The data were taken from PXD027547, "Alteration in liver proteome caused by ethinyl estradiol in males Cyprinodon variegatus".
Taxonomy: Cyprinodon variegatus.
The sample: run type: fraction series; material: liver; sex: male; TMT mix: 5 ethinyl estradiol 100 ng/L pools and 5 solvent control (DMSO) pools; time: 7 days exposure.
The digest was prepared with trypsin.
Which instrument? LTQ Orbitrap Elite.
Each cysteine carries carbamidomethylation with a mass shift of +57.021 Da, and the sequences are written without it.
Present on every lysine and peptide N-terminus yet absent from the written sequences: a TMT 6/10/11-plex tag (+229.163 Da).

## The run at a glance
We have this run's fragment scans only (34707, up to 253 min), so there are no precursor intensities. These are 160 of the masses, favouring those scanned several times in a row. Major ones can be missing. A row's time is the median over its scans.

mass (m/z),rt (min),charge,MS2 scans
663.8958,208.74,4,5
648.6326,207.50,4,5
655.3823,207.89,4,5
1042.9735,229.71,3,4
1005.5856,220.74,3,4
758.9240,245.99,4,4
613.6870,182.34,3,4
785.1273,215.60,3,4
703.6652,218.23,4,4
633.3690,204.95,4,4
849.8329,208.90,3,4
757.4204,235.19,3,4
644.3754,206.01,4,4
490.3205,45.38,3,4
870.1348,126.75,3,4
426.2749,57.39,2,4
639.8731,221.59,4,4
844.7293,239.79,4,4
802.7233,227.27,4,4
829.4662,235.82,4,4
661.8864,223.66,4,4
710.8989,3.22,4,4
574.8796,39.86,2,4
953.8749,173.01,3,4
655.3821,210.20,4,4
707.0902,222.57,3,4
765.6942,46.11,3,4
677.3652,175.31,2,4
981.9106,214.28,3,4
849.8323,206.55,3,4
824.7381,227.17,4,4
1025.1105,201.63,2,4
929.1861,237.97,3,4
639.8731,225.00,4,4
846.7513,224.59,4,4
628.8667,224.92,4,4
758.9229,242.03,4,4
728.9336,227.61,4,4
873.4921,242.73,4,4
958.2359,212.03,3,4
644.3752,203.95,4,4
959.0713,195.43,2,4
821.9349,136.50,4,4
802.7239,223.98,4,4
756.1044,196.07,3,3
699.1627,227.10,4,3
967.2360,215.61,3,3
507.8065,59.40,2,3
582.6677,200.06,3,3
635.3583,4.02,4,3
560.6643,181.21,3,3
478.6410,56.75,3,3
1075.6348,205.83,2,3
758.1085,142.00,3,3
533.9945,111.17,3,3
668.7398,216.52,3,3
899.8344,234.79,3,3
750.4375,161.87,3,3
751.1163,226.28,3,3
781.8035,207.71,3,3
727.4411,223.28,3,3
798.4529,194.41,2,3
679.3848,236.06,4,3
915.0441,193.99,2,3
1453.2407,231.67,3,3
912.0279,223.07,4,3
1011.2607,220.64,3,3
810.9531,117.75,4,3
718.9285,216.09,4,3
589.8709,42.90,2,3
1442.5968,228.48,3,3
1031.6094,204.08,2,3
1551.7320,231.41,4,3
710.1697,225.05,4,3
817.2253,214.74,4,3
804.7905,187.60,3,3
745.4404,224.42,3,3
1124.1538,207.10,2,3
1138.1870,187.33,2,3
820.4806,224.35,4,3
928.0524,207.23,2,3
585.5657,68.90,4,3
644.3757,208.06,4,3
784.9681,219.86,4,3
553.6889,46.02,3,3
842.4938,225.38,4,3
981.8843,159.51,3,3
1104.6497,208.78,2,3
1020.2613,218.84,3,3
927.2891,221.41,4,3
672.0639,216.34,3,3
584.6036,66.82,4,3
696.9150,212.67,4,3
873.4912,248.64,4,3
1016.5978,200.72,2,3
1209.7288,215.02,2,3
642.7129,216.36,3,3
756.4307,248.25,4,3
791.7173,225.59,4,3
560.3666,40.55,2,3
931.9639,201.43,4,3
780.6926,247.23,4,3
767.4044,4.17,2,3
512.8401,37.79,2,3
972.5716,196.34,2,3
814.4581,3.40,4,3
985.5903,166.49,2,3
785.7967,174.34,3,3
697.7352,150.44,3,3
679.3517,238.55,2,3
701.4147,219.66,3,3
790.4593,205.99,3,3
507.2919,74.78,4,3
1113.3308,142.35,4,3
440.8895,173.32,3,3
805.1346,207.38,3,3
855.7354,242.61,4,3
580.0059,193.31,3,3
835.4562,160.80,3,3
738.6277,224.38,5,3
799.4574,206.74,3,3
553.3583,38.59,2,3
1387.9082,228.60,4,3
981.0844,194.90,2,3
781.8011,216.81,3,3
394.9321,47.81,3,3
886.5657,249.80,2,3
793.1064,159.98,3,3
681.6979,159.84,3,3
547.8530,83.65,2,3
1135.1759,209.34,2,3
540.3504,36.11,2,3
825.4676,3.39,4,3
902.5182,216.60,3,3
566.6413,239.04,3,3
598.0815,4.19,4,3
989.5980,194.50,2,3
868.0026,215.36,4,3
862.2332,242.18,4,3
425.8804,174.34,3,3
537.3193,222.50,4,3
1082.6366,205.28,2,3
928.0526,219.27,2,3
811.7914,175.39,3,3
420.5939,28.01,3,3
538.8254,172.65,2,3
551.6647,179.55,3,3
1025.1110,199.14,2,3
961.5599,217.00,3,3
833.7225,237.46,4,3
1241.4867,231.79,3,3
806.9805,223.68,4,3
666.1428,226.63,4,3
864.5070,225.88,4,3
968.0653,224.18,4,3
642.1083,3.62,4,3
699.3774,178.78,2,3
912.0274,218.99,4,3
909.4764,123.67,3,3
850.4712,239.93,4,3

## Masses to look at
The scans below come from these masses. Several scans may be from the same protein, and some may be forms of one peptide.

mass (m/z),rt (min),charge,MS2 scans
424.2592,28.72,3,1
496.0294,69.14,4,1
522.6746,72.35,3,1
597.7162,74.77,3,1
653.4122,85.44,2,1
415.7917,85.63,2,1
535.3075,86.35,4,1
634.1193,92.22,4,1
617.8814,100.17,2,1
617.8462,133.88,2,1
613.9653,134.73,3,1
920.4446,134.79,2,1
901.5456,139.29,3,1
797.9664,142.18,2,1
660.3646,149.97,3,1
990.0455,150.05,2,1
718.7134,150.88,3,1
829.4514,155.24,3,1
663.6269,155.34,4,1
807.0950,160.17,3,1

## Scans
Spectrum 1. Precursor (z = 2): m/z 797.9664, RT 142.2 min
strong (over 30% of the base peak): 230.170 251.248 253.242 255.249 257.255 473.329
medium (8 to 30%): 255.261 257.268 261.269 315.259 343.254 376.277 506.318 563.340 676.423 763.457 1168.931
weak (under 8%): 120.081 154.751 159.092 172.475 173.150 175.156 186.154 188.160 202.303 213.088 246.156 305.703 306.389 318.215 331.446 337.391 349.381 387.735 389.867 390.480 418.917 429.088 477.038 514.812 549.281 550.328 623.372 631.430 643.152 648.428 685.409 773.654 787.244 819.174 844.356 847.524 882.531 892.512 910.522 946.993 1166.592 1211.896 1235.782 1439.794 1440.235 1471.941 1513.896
Peaks accounted for:
| m/z | ion |
|---|---|
| 376.277 | y1 +K |
| 473.329 | y2 +P |
| 685.409 | y4 +PD |
| 343.254 | b1 +I |
| 506.318 | b2 +Y |
| 563.340 | b3 +G |
| 676.423 | b4 +I |
| 763.457 | b5 +S |
| 910.522 | b6 +F |
| 892.512 | b6-18 |
| 315.259 | a1 |
| 648.428 | a4 |
| 882.531 | a6 |
| 120.081 | imm(F) |
| 230.170 | tag ion |
Peptide matches:
1) IYGISFPDPK: 99%

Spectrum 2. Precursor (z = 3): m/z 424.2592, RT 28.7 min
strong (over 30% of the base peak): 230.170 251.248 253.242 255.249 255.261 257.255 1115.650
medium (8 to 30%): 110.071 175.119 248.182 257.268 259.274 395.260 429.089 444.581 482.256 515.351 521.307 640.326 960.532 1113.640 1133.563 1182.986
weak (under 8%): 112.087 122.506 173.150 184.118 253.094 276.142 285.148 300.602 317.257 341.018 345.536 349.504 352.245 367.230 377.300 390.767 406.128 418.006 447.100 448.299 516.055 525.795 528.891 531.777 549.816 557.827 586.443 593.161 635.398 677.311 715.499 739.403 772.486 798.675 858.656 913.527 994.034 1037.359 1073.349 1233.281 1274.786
Peaks accounted for:
| m/z | ion |
|---|---|
| 175.119 | y1 +R |
| 395.260 | y5^2 |
| 367.230 | b1 +H |
| 184.118 | b1^2 |
| 482.256 | b2 +D |
| 285.148 | b3^2 +S |
| 640.326 | b4 +A |
| 515.351 | y2-17 |
| 772.486 | y5-17 |
| 276.142 | b3-18^2 |
| 110.071 | imm(H) |
| 112.087 | imm(R-17) |
| 230.170 | tag ion |
Peptide matches:
1) HDSAVKR: 80%

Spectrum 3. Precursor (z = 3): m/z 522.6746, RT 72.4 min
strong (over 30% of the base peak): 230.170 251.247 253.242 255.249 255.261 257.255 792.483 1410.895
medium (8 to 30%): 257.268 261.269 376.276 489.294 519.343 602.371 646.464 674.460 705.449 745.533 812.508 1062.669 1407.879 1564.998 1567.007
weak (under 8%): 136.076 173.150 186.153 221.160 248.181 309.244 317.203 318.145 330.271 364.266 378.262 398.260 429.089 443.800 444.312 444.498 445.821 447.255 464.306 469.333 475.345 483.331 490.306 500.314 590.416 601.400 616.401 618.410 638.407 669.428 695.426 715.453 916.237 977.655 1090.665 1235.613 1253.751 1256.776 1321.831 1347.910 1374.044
Peaks accounted for:
| m/z | ion |
|---|---|
| 376.276 | y1 +K |
| 475.345 | y2 +V |
| 638.407 | y3 +Y |
| 695.426 | y4 +G |
| 792.483 | y5 +P |
| 317.203 | b1 +S |
| 674.460 | b2 +K |
| 464.306 | b5^2 +VPG |
| 1090.665 | b6 +Y |
| 378.262 | b3-18^2 |
| 646.464 | a2 |
| 745.533 | a3 |
| 1062.669 | a6 |
| 1564.998 | precursor |
| 136.076 | imm(Y) |
| 230.170 | tag ion |
Peptide matches:
1) SKVPGYVK picked at isotope +1: 98%

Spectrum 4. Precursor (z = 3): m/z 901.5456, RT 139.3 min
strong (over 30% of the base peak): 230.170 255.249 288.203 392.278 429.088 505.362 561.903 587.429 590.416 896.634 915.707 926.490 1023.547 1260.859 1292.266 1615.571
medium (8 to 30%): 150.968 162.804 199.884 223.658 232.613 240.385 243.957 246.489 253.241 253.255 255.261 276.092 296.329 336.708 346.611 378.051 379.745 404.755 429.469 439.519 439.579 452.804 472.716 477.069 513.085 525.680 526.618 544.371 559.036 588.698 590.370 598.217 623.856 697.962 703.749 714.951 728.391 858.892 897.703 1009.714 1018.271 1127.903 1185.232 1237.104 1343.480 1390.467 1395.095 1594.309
Peaks accounted for:
| m/z | ion |
|---|---|
| 288.203 | y2 +IR |
| 728.391 | y6 |
| 926.490 | y8 +PT |
| 1023.547 | y9 +P |
| 587.429 | b1 +K |
| 392.278 | b3^2 +PV |
| 896.634 | b4 +I |
| 1009.714 | b5 +L |
| 505.362 | b5^2 |
| 561.903 | b6^2 +L |
| 590.416 | b7^2 +G |
| 697.962 | b9^2 +SQ |
| 230.170 | tag ion |
Peptide matches:
1) KPVILLGSQATLPPTPVEDIR: 99%

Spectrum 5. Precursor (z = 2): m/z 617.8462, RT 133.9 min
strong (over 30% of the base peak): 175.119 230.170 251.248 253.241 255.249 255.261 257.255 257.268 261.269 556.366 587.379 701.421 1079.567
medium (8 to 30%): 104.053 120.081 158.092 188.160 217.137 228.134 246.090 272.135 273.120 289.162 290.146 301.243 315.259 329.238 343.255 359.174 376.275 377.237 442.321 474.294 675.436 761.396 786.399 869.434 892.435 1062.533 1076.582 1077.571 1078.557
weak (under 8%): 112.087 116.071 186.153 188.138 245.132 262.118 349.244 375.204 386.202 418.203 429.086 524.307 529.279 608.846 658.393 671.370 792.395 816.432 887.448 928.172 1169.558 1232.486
Peaks accounted for:
| m/z | ion |
|---|---|
| 175.119 | y1 +R |
| 290.146 | y2 +D |
| 761.396 | y6 |
| 892.435 | y7 +M |
| 343.255 | b1 +L |
| 474.294 | b2 +M |
| 587.379 | b3 +I |
| 701.421 | b4 +N |
| 158.092 | y1-17 |
| 272.135 | y2-18 |
| 273.120 | y2-17 |
| 386.202 | y3-17 |
| 315.259 | a1 |
| 608.846 | precursor-18^2 |
| 359.174 | int MIN |
| 104.053 | imm(M) |
| 112.087 | imm(R-17) |
| 230.170 | tag ion |
Peptide matches:
1) LMINMLDR: 98%

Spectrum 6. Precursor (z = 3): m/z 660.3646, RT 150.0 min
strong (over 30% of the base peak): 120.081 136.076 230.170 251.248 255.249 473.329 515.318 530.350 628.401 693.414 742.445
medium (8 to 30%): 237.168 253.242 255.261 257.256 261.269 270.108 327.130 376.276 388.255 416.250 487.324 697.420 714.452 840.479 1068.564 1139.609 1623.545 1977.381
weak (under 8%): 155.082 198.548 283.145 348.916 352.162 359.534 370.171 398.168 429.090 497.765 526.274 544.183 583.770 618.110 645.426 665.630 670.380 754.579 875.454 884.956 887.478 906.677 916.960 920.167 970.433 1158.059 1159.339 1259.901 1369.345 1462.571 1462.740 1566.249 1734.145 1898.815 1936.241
Peaks accounted for:
| m/z | ion |
|---|---|
| 376.276 | y1 +K |
| 473.329 | y2 +P |
| 237.168 | y2^2 |
| 530.350 | y3 +G |
| 693.414 | y4 +Y |
| 840.479 | y5 +F |
| 416.250 | b1 +W |
| 515.318 | b2 +V |
| 628.401 | b3 +L |
| 742.445 | b4 +N |
| 1068.564 | b8 |
| 1139.609 | b9 +A |
| 388.255 | a1 |
| 487.324 | a2 |
| 714.452 | a4 |
| 155.082 | int PG |
| 270.108 | int PGD |
| 327.130 | int PGDG |
| 398.168 | int PGDGA |
| 120.081 | imm(F) |
| 136.076 | imm(Y) |
| 230.170 | tag ion |
Peptide matches:
1) WVLNPGDGAFYGPK: 99%

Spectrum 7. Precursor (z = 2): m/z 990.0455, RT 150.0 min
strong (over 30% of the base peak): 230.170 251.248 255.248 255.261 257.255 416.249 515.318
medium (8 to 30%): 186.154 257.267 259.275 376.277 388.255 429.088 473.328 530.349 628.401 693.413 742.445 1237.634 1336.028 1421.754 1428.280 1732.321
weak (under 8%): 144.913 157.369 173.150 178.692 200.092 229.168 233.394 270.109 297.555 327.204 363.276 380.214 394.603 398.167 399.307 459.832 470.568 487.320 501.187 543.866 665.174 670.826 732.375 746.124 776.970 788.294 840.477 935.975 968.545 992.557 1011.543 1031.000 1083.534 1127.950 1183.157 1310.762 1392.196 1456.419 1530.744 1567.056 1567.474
The same neutral mass as scan 6, at another charge and at about the same time. The peaks in common include scan 6's b2, b3, b4, y1, y2, y3, y4 and y5.
Peaks accounted for:
| m/z | ion |
|---|---|
| 376.277 | y1 +K |
| 473.328 | y2 +P |
| 530.349 | y3 +G |
| 693.413 | y4 +Y |
| 840.477 | y5 +F |
| 968.545 | y7 +GA |
| 1237.634 | y10 +PGD |
| 416.249 | b1 +W |
| 515.318 | b2 +V |
| 628.401 | b3 +L |
| 742.445 | b4 +N |
| 1011.543 | b7 +PGD |
| 388.255 | a1 |
| 487.320 | a2 |
| 270.109 | int PGD |
| 327.204 | int VLN |
| 398.167 | int PGDGA |
| 230.170 | tag ion |
Peptide matches:
1) WVLNPGDGAFYGPK: 99%

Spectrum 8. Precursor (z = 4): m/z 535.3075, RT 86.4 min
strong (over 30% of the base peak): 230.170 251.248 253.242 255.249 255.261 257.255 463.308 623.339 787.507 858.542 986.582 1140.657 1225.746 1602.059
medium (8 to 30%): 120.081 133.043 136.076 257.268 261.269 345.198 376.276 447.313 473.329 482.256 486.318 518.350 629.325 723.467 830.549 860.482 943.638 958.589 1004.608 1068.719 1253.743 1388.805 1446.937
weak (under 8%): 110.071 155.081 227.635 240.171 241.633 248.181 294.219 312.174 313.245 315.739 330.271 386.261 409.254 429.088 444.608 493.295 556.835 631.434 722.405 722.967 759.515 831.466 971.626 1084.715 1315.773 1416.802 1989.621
Peaks accounted for:
| m/z | ion |
|---|---|
| 376.276 | y1 +K |
| 463.308 | y2 +S |
| 623.339 | y3 +C |
| 312.174 | y3^2 |
| 722.405 | y4 +V |
| 345.198 | b1 +D |
| 482.256 | b2 +H |
| 241.633 | b2^2 |
| 629.325 | b3 +F |
| 986.582 | b4 +K |
| 1140.657 | b6 +PG |
| 1253.743 | b7 +I |
| 1416.802 | b8 +Y |
| 958.589 | a4 |
| 1225.746 | a7 |
| 1388.805 | a8 |
| 110.071 | imm(H) |
| 120.081 | imm(F) |
| 133.043 | imm(C(cam)) |
| 136.076 | imm(Y) |
| 230.170 | tag ion |
Peptide matches:
1) DHFKPGIYVCSK: 99%
Likely co-fragmented peptide: KAEALIAAK [z=3] - y2 447.313, y3 518.350, y4 631.434, b3 787.507, b4 858.542, b5 971.626, b6 1084.715

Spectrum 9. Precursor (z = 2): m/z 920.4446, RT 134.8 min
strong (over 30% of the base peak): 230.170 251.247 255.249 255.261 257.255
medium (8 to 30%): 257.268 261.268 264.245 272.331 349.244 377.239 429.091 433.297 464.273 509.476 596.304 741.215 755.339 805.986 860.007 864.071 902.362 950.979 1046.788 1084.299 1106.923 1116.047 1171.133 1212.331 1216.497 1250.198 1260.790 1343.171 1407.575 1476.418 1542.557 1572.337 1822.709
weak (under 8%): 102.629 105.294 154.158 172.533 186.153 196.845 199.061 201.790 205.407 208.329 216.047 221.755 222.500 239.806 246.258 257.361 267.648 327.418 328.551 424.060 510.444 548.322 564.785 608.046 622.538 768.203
Peaks accounted for:
| m/z | ion |
|---|---|
| 433.297 | y2 +GK |
| 548.322 | y3 +D |
| 377.239 | b1 +F |
| 464.273 | b2 +S |
| 755.339 | b4 +CM |
| 1407.575 | b9 |
| 349.244 | a1 |
| 596.304 | a3 |
| 230.170 | tag ion |
Peptide matches:
1) FSCMSWTYDGK: 90%

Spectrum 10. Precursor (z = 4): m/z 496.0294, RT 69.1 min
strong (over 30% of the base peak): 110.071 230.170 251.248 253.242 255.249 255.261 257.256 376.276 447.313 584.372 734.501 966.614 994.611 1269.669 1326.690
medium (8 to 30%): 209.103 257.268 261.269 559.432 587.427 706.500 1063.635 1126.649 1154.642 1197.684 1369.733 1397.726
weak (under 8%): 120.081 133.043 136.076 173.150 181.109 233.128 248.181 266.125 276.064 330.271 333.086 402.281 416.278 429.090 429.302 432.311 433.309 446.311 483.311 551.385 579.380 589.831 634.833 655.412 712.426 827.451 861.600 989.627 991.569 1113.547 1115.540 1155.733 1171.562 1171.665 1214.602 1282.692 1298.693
Peaks accounted for:
| m/z | ion |
|---|---|
| 376.276 | y1 +K |
| 447.313 | y2 +A |
| 584.372 | y3 +H |
| 655.412 | y4 +A |
| 712.426 | y5 +G |
| 827.451 | y6 +D |
| 587.427 | b1 +K |
| 734.501 | b2 +F |
| 416.278 | b3^2 +P |
| 994.611 | b4 +Y |
| 1154.642 | b5 +C |
| 1269.669 | b6 +D |
| 1326.690 | b7 +G |
| 1397.726 | b8 +A |
| 429.302 | y2-18 |
| 559.432 | a1 |
| 706.500 | a2 |
| 966.614 | a4 |
| 1126.649 | a5 |
| 1298.693 | a7 |
| 1369.733 | a8 |
| 181.109 | int AH-28 |
| 209.103 | int AH |
| 266.125 | int GAH |
| 276.064 | int CD |
| 333.086 | int CDG |
| 110.071 | imm(H) |
| 120.081 | imm(F) |
| 133.043 | imm(C(cam)) |
| 136.076 | imm(Y) |
| 230.170 | tag ion |
Peptide matches:
1) KFPYCDGAHAK: 99%

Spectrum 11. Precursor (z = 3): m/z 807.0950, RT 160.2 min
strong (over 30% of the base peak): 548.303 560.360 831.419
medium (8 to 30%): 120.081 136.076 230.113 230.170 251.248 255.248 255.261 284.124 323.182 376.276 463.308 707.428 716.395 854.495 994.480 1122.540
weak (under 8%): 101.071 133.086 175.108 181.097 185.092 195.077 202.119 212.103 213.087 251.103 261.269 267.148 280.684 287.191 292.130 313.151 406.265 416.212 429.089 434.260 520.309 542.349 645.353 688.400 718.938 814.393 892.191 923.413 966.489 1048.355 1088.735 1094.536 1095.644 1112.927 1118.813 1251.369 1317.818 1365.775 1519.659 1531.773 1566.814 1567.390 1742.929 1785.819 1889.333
Peaks accounted for:
| m/z | ion |
|---|---|
| 376.276 | y1 +K |
| 463.308 | y2 +S |
| 560.360 | y3 +P |
| 280.684 | y3^2 |
| 707.428 | y4 +F |
| 854.495 | y5 +F |
| 1095.644 | y7 +QI |
| 287.191 | b1 +G |
| 434.260 | b2 +F |
| 548.303 | b3 +N |
| 645.353 | b4 +P |
| 716.395 | b5 +A |
| 831.419 | b6 +D |
| 994.480 | b7 +Y |
| 1122.540 | b8 +Q |
| 542.349 | y3-18 |
| 814.393 | b6-17 |
| 406.265 | a2 |
| 520.309 | a3 |
| 688.400 | a5 |
| 966.489 | a7 |
| 185.092 | int PS |
| 202.119 | int QT-28 |
| 212.103 | int NP |
| 230.113 | int QT |
| 284.124 | int PAD |
| 292.130 | int YQ |
| 101.071 | imm(Q) |
| 120.081 | imm(F) |
| 136.076 | imm(Y) |
| 230.170 | tag ion |
Peptide matches:
1) GFNPADYQTTQIFFPSK: 99%

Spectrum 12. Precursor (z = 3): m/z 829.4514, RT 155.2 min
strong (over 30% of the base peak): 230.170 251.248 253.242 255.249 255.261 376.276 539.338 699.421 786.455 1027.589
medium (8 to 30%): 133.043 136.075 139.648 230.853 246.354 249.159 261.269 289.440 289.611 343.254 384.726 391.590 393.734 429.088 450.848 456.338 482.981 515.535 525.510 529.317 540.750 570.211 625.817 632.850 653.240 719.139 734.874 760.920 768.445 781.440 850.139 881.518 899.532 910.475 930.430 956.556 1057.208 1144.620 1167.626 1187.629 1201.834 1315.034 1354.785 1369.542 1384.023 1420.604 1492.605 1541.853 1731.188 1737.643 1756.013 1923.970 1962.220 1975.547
Peaks accounted for:
| m/z | ion |
|---|---|
| 376.276 | y1 +K |
| 539.338 | y2 +Y |
| 781.440 | y4 +NQ |
| 910.475 | y5 +E |
| 343.254 | b1 +I |
| 456.338 | b2 +I |
| 699.421 | b4 +NE |
| 786.455 | b5 +S |
| 899.532 | b6 +I |
| 956.556 | b7 +G |
| 1027.589 | b8 +A |
| 1187.629 | b9 +C |
| 768.445 | b5-18 |
| 881.518 | b6-18 |
| 133.043 | imm(C(cam)) |
| 136.075 | imm(Y) |
| 230.170 | tag ion |
Peptide matches:
1) IINESIGACLYLENQYK: 99%

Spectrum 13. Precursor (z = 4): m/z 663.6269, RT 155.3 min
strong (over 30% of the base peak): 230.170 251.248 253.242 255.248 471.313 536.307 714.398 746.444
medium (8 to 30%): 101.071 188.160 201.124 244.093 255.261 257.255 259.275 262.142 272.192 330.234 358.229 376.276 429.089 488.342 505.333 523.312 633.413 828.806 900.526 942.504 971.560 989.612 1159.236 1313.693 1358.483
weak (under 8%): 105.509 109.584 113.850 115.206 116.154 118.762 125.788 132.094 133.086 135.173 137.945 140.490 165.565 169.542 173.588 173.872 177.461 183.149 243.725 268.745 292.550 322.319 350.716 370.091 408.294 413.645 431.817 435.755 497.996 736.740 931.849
Peaks accounted for:
| m/z | ion |
|---|---|
| 376.276 | y1 +K |
| 536.307 | y2 +C |
| 746.444 | y4 +PL |
| 358.229 | b2 +GA |
| 471.313 | b3 +L |
| 714.398 | b5 +QD |
| 942.504 | b7 +ID |
| 330.234 | a2 |
| 101.071 | imm(Q) |
| 230.170 | tag ion |
Peptide matches:
1) GALQDIDQMSLFKPLCK: 90%

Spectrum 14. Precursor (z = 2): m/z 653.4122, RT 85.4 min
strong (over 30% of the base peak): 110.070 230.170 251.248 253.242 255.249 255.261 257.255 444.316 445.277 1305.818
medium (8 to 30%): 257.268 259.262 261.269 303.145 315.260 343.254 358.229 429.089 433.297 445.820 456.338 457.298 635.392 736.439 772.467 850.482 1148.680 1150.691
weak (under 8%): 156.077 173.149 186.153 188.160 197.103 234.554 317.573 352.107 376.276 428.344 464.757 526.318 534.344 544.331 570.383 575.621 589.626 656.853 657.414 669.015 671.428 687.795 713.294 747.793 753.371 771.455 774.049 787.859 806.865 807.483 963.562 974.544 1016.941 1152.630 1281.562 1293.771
Peaks accounted for:
| m/z | ion |
|---|---|
| 376.276 | y1 +K |
| 433.297 | y2 +G |
| 534.344 | y3 +T |
| 635.392 | y4 +T |
| 736.439 | y5 +T |
| 850.482 | y6 +N |
| 963.562 | y7 +I |
| 343.254 | b1 +L |
| 456.338 | b2 +I |
| 570.383 | b3 +N |
| 671.428 | b4 +T |
| 315.260 | a1 |
| 428.344 | a2 |
| 1305.818 | precursor |
| 230.170 | tag ion |
Peptide matches:
1) LINTTTGK: 90%

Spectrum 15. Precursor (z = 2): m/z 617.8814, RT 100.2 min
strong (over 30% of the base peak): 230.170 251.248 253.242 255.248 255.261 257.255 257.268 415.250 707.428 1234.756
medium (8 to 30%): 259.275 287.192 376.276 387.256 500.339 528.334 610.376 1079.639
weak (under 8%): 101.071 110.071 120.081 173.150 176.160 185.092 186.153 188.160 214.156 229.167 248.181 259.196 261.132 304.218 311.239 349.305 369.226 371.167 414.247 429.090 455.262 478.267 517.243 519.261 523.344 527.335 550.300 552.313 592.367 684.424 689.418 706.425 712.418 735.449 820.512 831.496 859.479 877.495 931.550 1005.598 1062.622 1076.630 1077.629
Peaks accounted for:
| m/z | ion |
|---|---|
| 376.276 | y1 +K |
| 523.344 | y2 +F |
| 610.376 | y3 +S |
| 707.428 | y4 +P |
| 820.512 | y5 +L |
| 287.192 | b1 +G |
| 415.250 | b2 +Q |
| 528.334 | b3 +L |
| 712.418 | b5 +PS |
| 859.479 | b6 +F |
| 592.367 | y3-18 |
| 689.418 | y4-18 |
| 931.550 | y6-17 |
| 259.196 | a1 |
| 387.256 | a2 |
| 500.339 | a3 |
| 684.424 | a5 |
| 831.496 | a6 |
| 1234.756 | precursor |
| 101.071 | imm(Q) |
| 120.081 | imm(F) |
| 230.170 | tag ion |
Peptide matches:
1) GQLPSFK: 99%

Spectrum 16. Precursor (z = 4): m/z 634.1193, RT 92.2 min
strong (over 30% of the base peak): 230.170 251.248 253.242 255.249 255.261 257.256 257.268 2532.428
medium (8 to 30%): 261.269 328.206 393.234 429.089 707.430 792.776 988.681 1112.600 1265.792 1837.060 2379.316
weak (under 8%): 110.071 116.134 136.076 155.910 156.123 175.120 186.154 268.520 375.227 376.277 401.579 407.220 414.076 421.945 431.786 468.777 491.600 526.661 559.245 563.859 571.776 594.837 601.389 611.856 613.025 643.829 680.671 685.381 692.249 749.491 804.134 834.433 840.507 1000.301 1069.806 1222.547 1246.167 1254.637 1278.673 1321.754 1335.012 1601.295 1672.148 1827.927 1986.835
Peaks accounted for: -
Peptide matches: unidentified

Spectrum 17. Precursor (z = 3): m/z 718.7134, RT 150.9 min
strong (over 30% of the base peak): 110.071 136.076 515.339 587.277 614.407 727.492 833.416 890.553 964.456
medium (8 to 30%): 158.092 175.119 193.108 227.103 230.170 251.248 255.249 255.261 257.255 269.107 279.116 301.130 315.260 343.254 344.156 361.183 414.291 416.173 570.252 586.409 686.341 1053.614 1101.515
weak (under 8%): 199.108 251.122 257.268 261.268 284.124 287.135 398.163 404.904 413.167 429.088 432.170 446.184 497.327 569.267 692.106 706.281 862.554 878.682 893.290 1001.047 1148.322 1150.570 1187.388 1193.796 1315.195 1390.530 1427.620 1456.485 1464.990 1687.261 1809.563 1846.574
Peaks accounted for:
| m/z | ion |
|---|---|
| 175.119 | y1 +R |
| 361.183 | y3 +GE |
| 587.277 | y5 +PE |
| 686.341 | y6 +V |
| 833.416 | y7 +F |
| 964.456 | y8 +M |
| 1101.515 | y9 +H |
| 343.254 | b1 +I |
| 414.291 | b2 +A |
| 515.339 | b3 +T |
| 614.407 | b4 +V |
| 727.492 | b5 +L |
| 890.553 | b6 +Y |
| 1053.614 | b7 +Y |
| 158.092 | y1-17 |
| 287.135 | y2-17 |
| 344.156 | y3-17 |
| 569.267 | y5-18 |
| 570.252 | y5-17 |
| 497.327 | b3-18 |
| 315.260 | a1 |
| 586.409 | a4 |
| 862.554 | a6 |
| 199.108 | int PE-28 |
| 227.103 | int PE |
| 251.122 | int MF-28 |
| 269.107 | int HM |
| 279.116 | int MF |
| 284.124 | int PEG |
| 301.130 | int YH |
| 413.167 | int PEGE |
| 416.173 | int HMF |
| 432.170 | int YHM |
| 110.071 | imm(H) |
| 136.076 | imm(Y) |
| 230.170 | tag ion |
Peptide matches:
1) IATVLYYHMFVPEGER: 99%

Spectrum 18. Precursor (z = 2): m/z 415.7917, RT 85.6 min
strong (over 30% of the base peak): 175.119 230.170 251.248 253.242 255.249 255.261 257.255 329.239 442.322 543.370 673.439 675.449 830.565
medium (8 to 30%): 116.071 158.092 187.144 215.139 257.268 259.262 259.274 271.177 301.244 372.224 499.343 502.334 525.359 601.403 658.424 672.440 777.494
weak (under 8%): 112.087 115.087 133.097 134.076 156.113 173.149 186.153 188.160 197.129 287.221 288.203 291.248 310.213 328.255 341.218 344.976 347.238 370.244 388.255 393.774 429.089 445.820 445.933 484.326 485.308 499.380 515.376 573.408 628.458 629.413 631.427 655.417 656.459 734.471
Peaks accounted for: -
Peptide matches: unidentified

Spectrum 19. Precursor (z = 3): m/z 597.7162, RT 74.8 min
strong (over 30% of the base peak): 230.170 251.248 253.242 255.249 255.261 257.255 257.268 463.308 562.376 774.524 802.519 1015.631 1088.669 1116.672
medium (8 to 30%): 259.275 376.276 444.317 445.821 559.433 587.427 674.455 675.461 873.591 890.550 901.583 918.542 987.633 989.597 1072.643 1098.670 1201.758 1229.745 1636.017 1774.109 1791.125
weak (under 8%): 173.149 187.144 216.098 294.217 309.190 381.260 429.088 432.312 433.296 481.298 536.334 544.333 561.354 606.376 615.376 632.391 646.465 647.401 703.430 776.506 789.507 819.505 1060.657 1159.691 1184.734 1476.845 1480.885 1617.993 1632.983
Peaks accounted for:
| m/z | ion |
|---|---|
| 376.276 | y1 +K |
| 463.308 | y2 +S |
| 562.376 | y3 +V |
| 675.461 | y4 +I |
| 776.506 | y5 +T |
| 890.550 | y6 +N |
| 587.427 | b1 +K |
| 294.217 | b1^2 |
| 674.455 | b2 +S |
| 802.519 | b3 +Q |
| 901.583 | b4 +V |
| 1015.631 | b5 +N |
| 1116.672 | b6 +T |
| 1098.670 | b6-18 |
| 606.376 | b7-18^2 |
| 559.433 | a1 |
| 646.465 | a2 |
| 774.524 | a3 |
| 873.591 | a4 |
| 987.633 | a5 |
| 1791.125 | precursor |
| 230.170 | tag ion |
Peptide matches:
1) KSQVNTIVSK: 99%
Likely co-fragmented peptide: KAMEAVAAQGK [z=3] - y2 433.296, y3 561.354, y4 632.391, y5 703.430, b3 789.507, b4 918.542, b7 1159.691

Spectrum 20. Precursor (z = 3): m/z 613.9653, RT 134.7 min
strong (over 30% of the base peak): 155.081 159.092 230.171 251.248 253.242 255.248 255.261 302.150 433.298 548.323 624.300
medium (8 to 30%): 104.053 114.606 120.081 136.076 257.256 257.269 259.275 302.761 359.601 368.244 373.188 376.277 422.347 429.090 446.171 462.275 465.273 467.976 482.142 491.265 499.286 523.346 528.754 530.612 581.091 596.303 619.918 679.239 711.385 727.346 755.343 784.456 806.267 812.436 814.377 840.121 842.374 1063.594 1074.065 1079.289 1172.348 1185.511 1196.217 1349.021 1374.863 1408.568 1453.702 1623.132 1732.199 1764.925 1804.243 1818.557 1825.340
Same neutral mass as scan 9, at another charge and at about the same time. The peaks in common include scan 9's b4, y2 and y3.
Peaks accounted for:
| m/z | ion |
|---|---|
| 376.277 | y1 +K |
| 433.298 | y2 +G |
| 548.323 | y3 +D |
| 711.385 | y4 +Y |
| 812.436 | y5 +T |
| 624.300 | b3 +FSC |
| 755.343 | b4 +M |
| 842.374 | b5 +S |
| 596.303 | a3 |
| 727.346 | a4 |
| 814.377 | a5 |
| 104.053 | imm(M) |
| 120.081 | imm(F) |
| 136.076 | imm(Y) |
| 159.092 | imm(W) |
| 230.171 | tag ion |
Peptide matches:
1) FSCMSWTYDGK: 99%

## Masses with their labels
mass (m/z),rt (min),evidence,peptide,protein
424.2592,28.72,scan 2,HDSAVKR (uncertain),"Glutathione S-transferase rho (A0A3Q2E7S7), if the peptide is right"
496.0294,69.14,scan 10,KFPYCDGAHAK,Zgc:110843 (A0A3Q2DCZ6)
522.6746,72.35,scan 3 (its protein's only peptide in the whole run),SKVPGYVK picked at isotope +1,a variant or close relative of Phosphatidylinositol transfer protein beta isoform (A0A3Q2DGJ6) (rests on one peptide)
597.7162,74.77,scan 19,KSQVNTIVSK,Zgc:110843 (A0A3Q2DCZ6)
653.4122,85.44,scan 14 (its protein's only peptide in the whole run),LINTTTGK,Angio-associated migratory cell protein (A0A3Q2CBC5) (rests on one peptide)
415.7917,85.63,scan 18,no label,-
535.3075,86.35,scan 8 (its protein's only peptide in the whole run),DHFKPGIYVCSK,Methionine sulfoxide reductase B1 (A0A3Q2FEJ8) (rests on one peptide)
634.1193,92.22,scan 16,no label,-
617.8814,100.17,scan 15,GQLPSFK,Glutathione S-transferase rho (A0A3Q2E7S7)
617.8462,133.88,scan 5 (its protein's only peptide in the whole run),LMINMLDR,Sorcin (A0A3Q2E6R1) (rests on one peptide)
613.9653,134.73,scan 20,FSCMSWTYDGK,Prolyl endopeptidase (A0A3Q2C866)
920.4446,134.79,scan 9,FSCMSWTYDGK,Prolyl endopeptidase (A0A3Q2C866)
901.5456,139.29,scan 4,KPVILLGSQATLPPTPVEDIR,2-hydroxyacyl-CoA lyase 2 (A0A3Q2DE02)
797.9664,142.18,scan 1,IYGISFPDPK,threonine--tRNA ligase (A0A3Q2CWQ3)
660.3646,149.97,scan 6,WVLNPGDGAFYGPK,threonine--tRNA ligase (A0A3Q2CWQ3)
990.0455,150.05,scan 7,WVLNPGDGAFYGPK,threonine--tRNA ligase (A0A3Q2CWQ3)
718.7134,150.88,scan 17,IATVLYYHMFVPEGER,Glutathione S-transferase rho (A0A3Q2E7S7)
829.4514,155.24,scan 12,IINESIGACLYLENQYK,Glutathione S-transferase rho (A0A3Q2E7S7)
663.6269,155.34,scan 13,GALQDIDQMSLFKPLCK,2-hydroxyacyl-CoA lyase 2 (A0A3Q2DE02)
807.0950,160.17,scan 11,GFNPADYQTTQIFFPSK,Prolyl endopeptidase (A0A3Q2C866)

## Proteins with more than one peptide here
- Scans 1, 6 and 7: 2 peptides of threonine--tRNA ligase (A0A3Q2CWQ3). These scans cover residues 297-306 and 530-543 of its 723 residues.
- Scans 4 and 13: 2 peptides of 2-hydroxyacyl-CoA lyase 2 (A0A3Q2DE02). These scans cover residues 151-167 and 278-298 of its 625 residues.
- Scans 9, 11 and 20: 2 peptides of Prolyl endopeptidase (A0A3Q2C866). These scans cover residues 172-182 and 428-444 of its 640 residues.
- Scans 10 and 19: 2 peptides of Zgc:110843 (A0A3Q2DCZ6). These scans cover residues 44-53 and 81-91 of its 110 residues.
- Scans 12, 15 and 17: 3 peptides of Glutathione S-transferase rho (A0A3Q2E7S7). These scans cover residues 55-61, 66-82 and 113-128 of its 225 residues. Scan 2 may belong here too.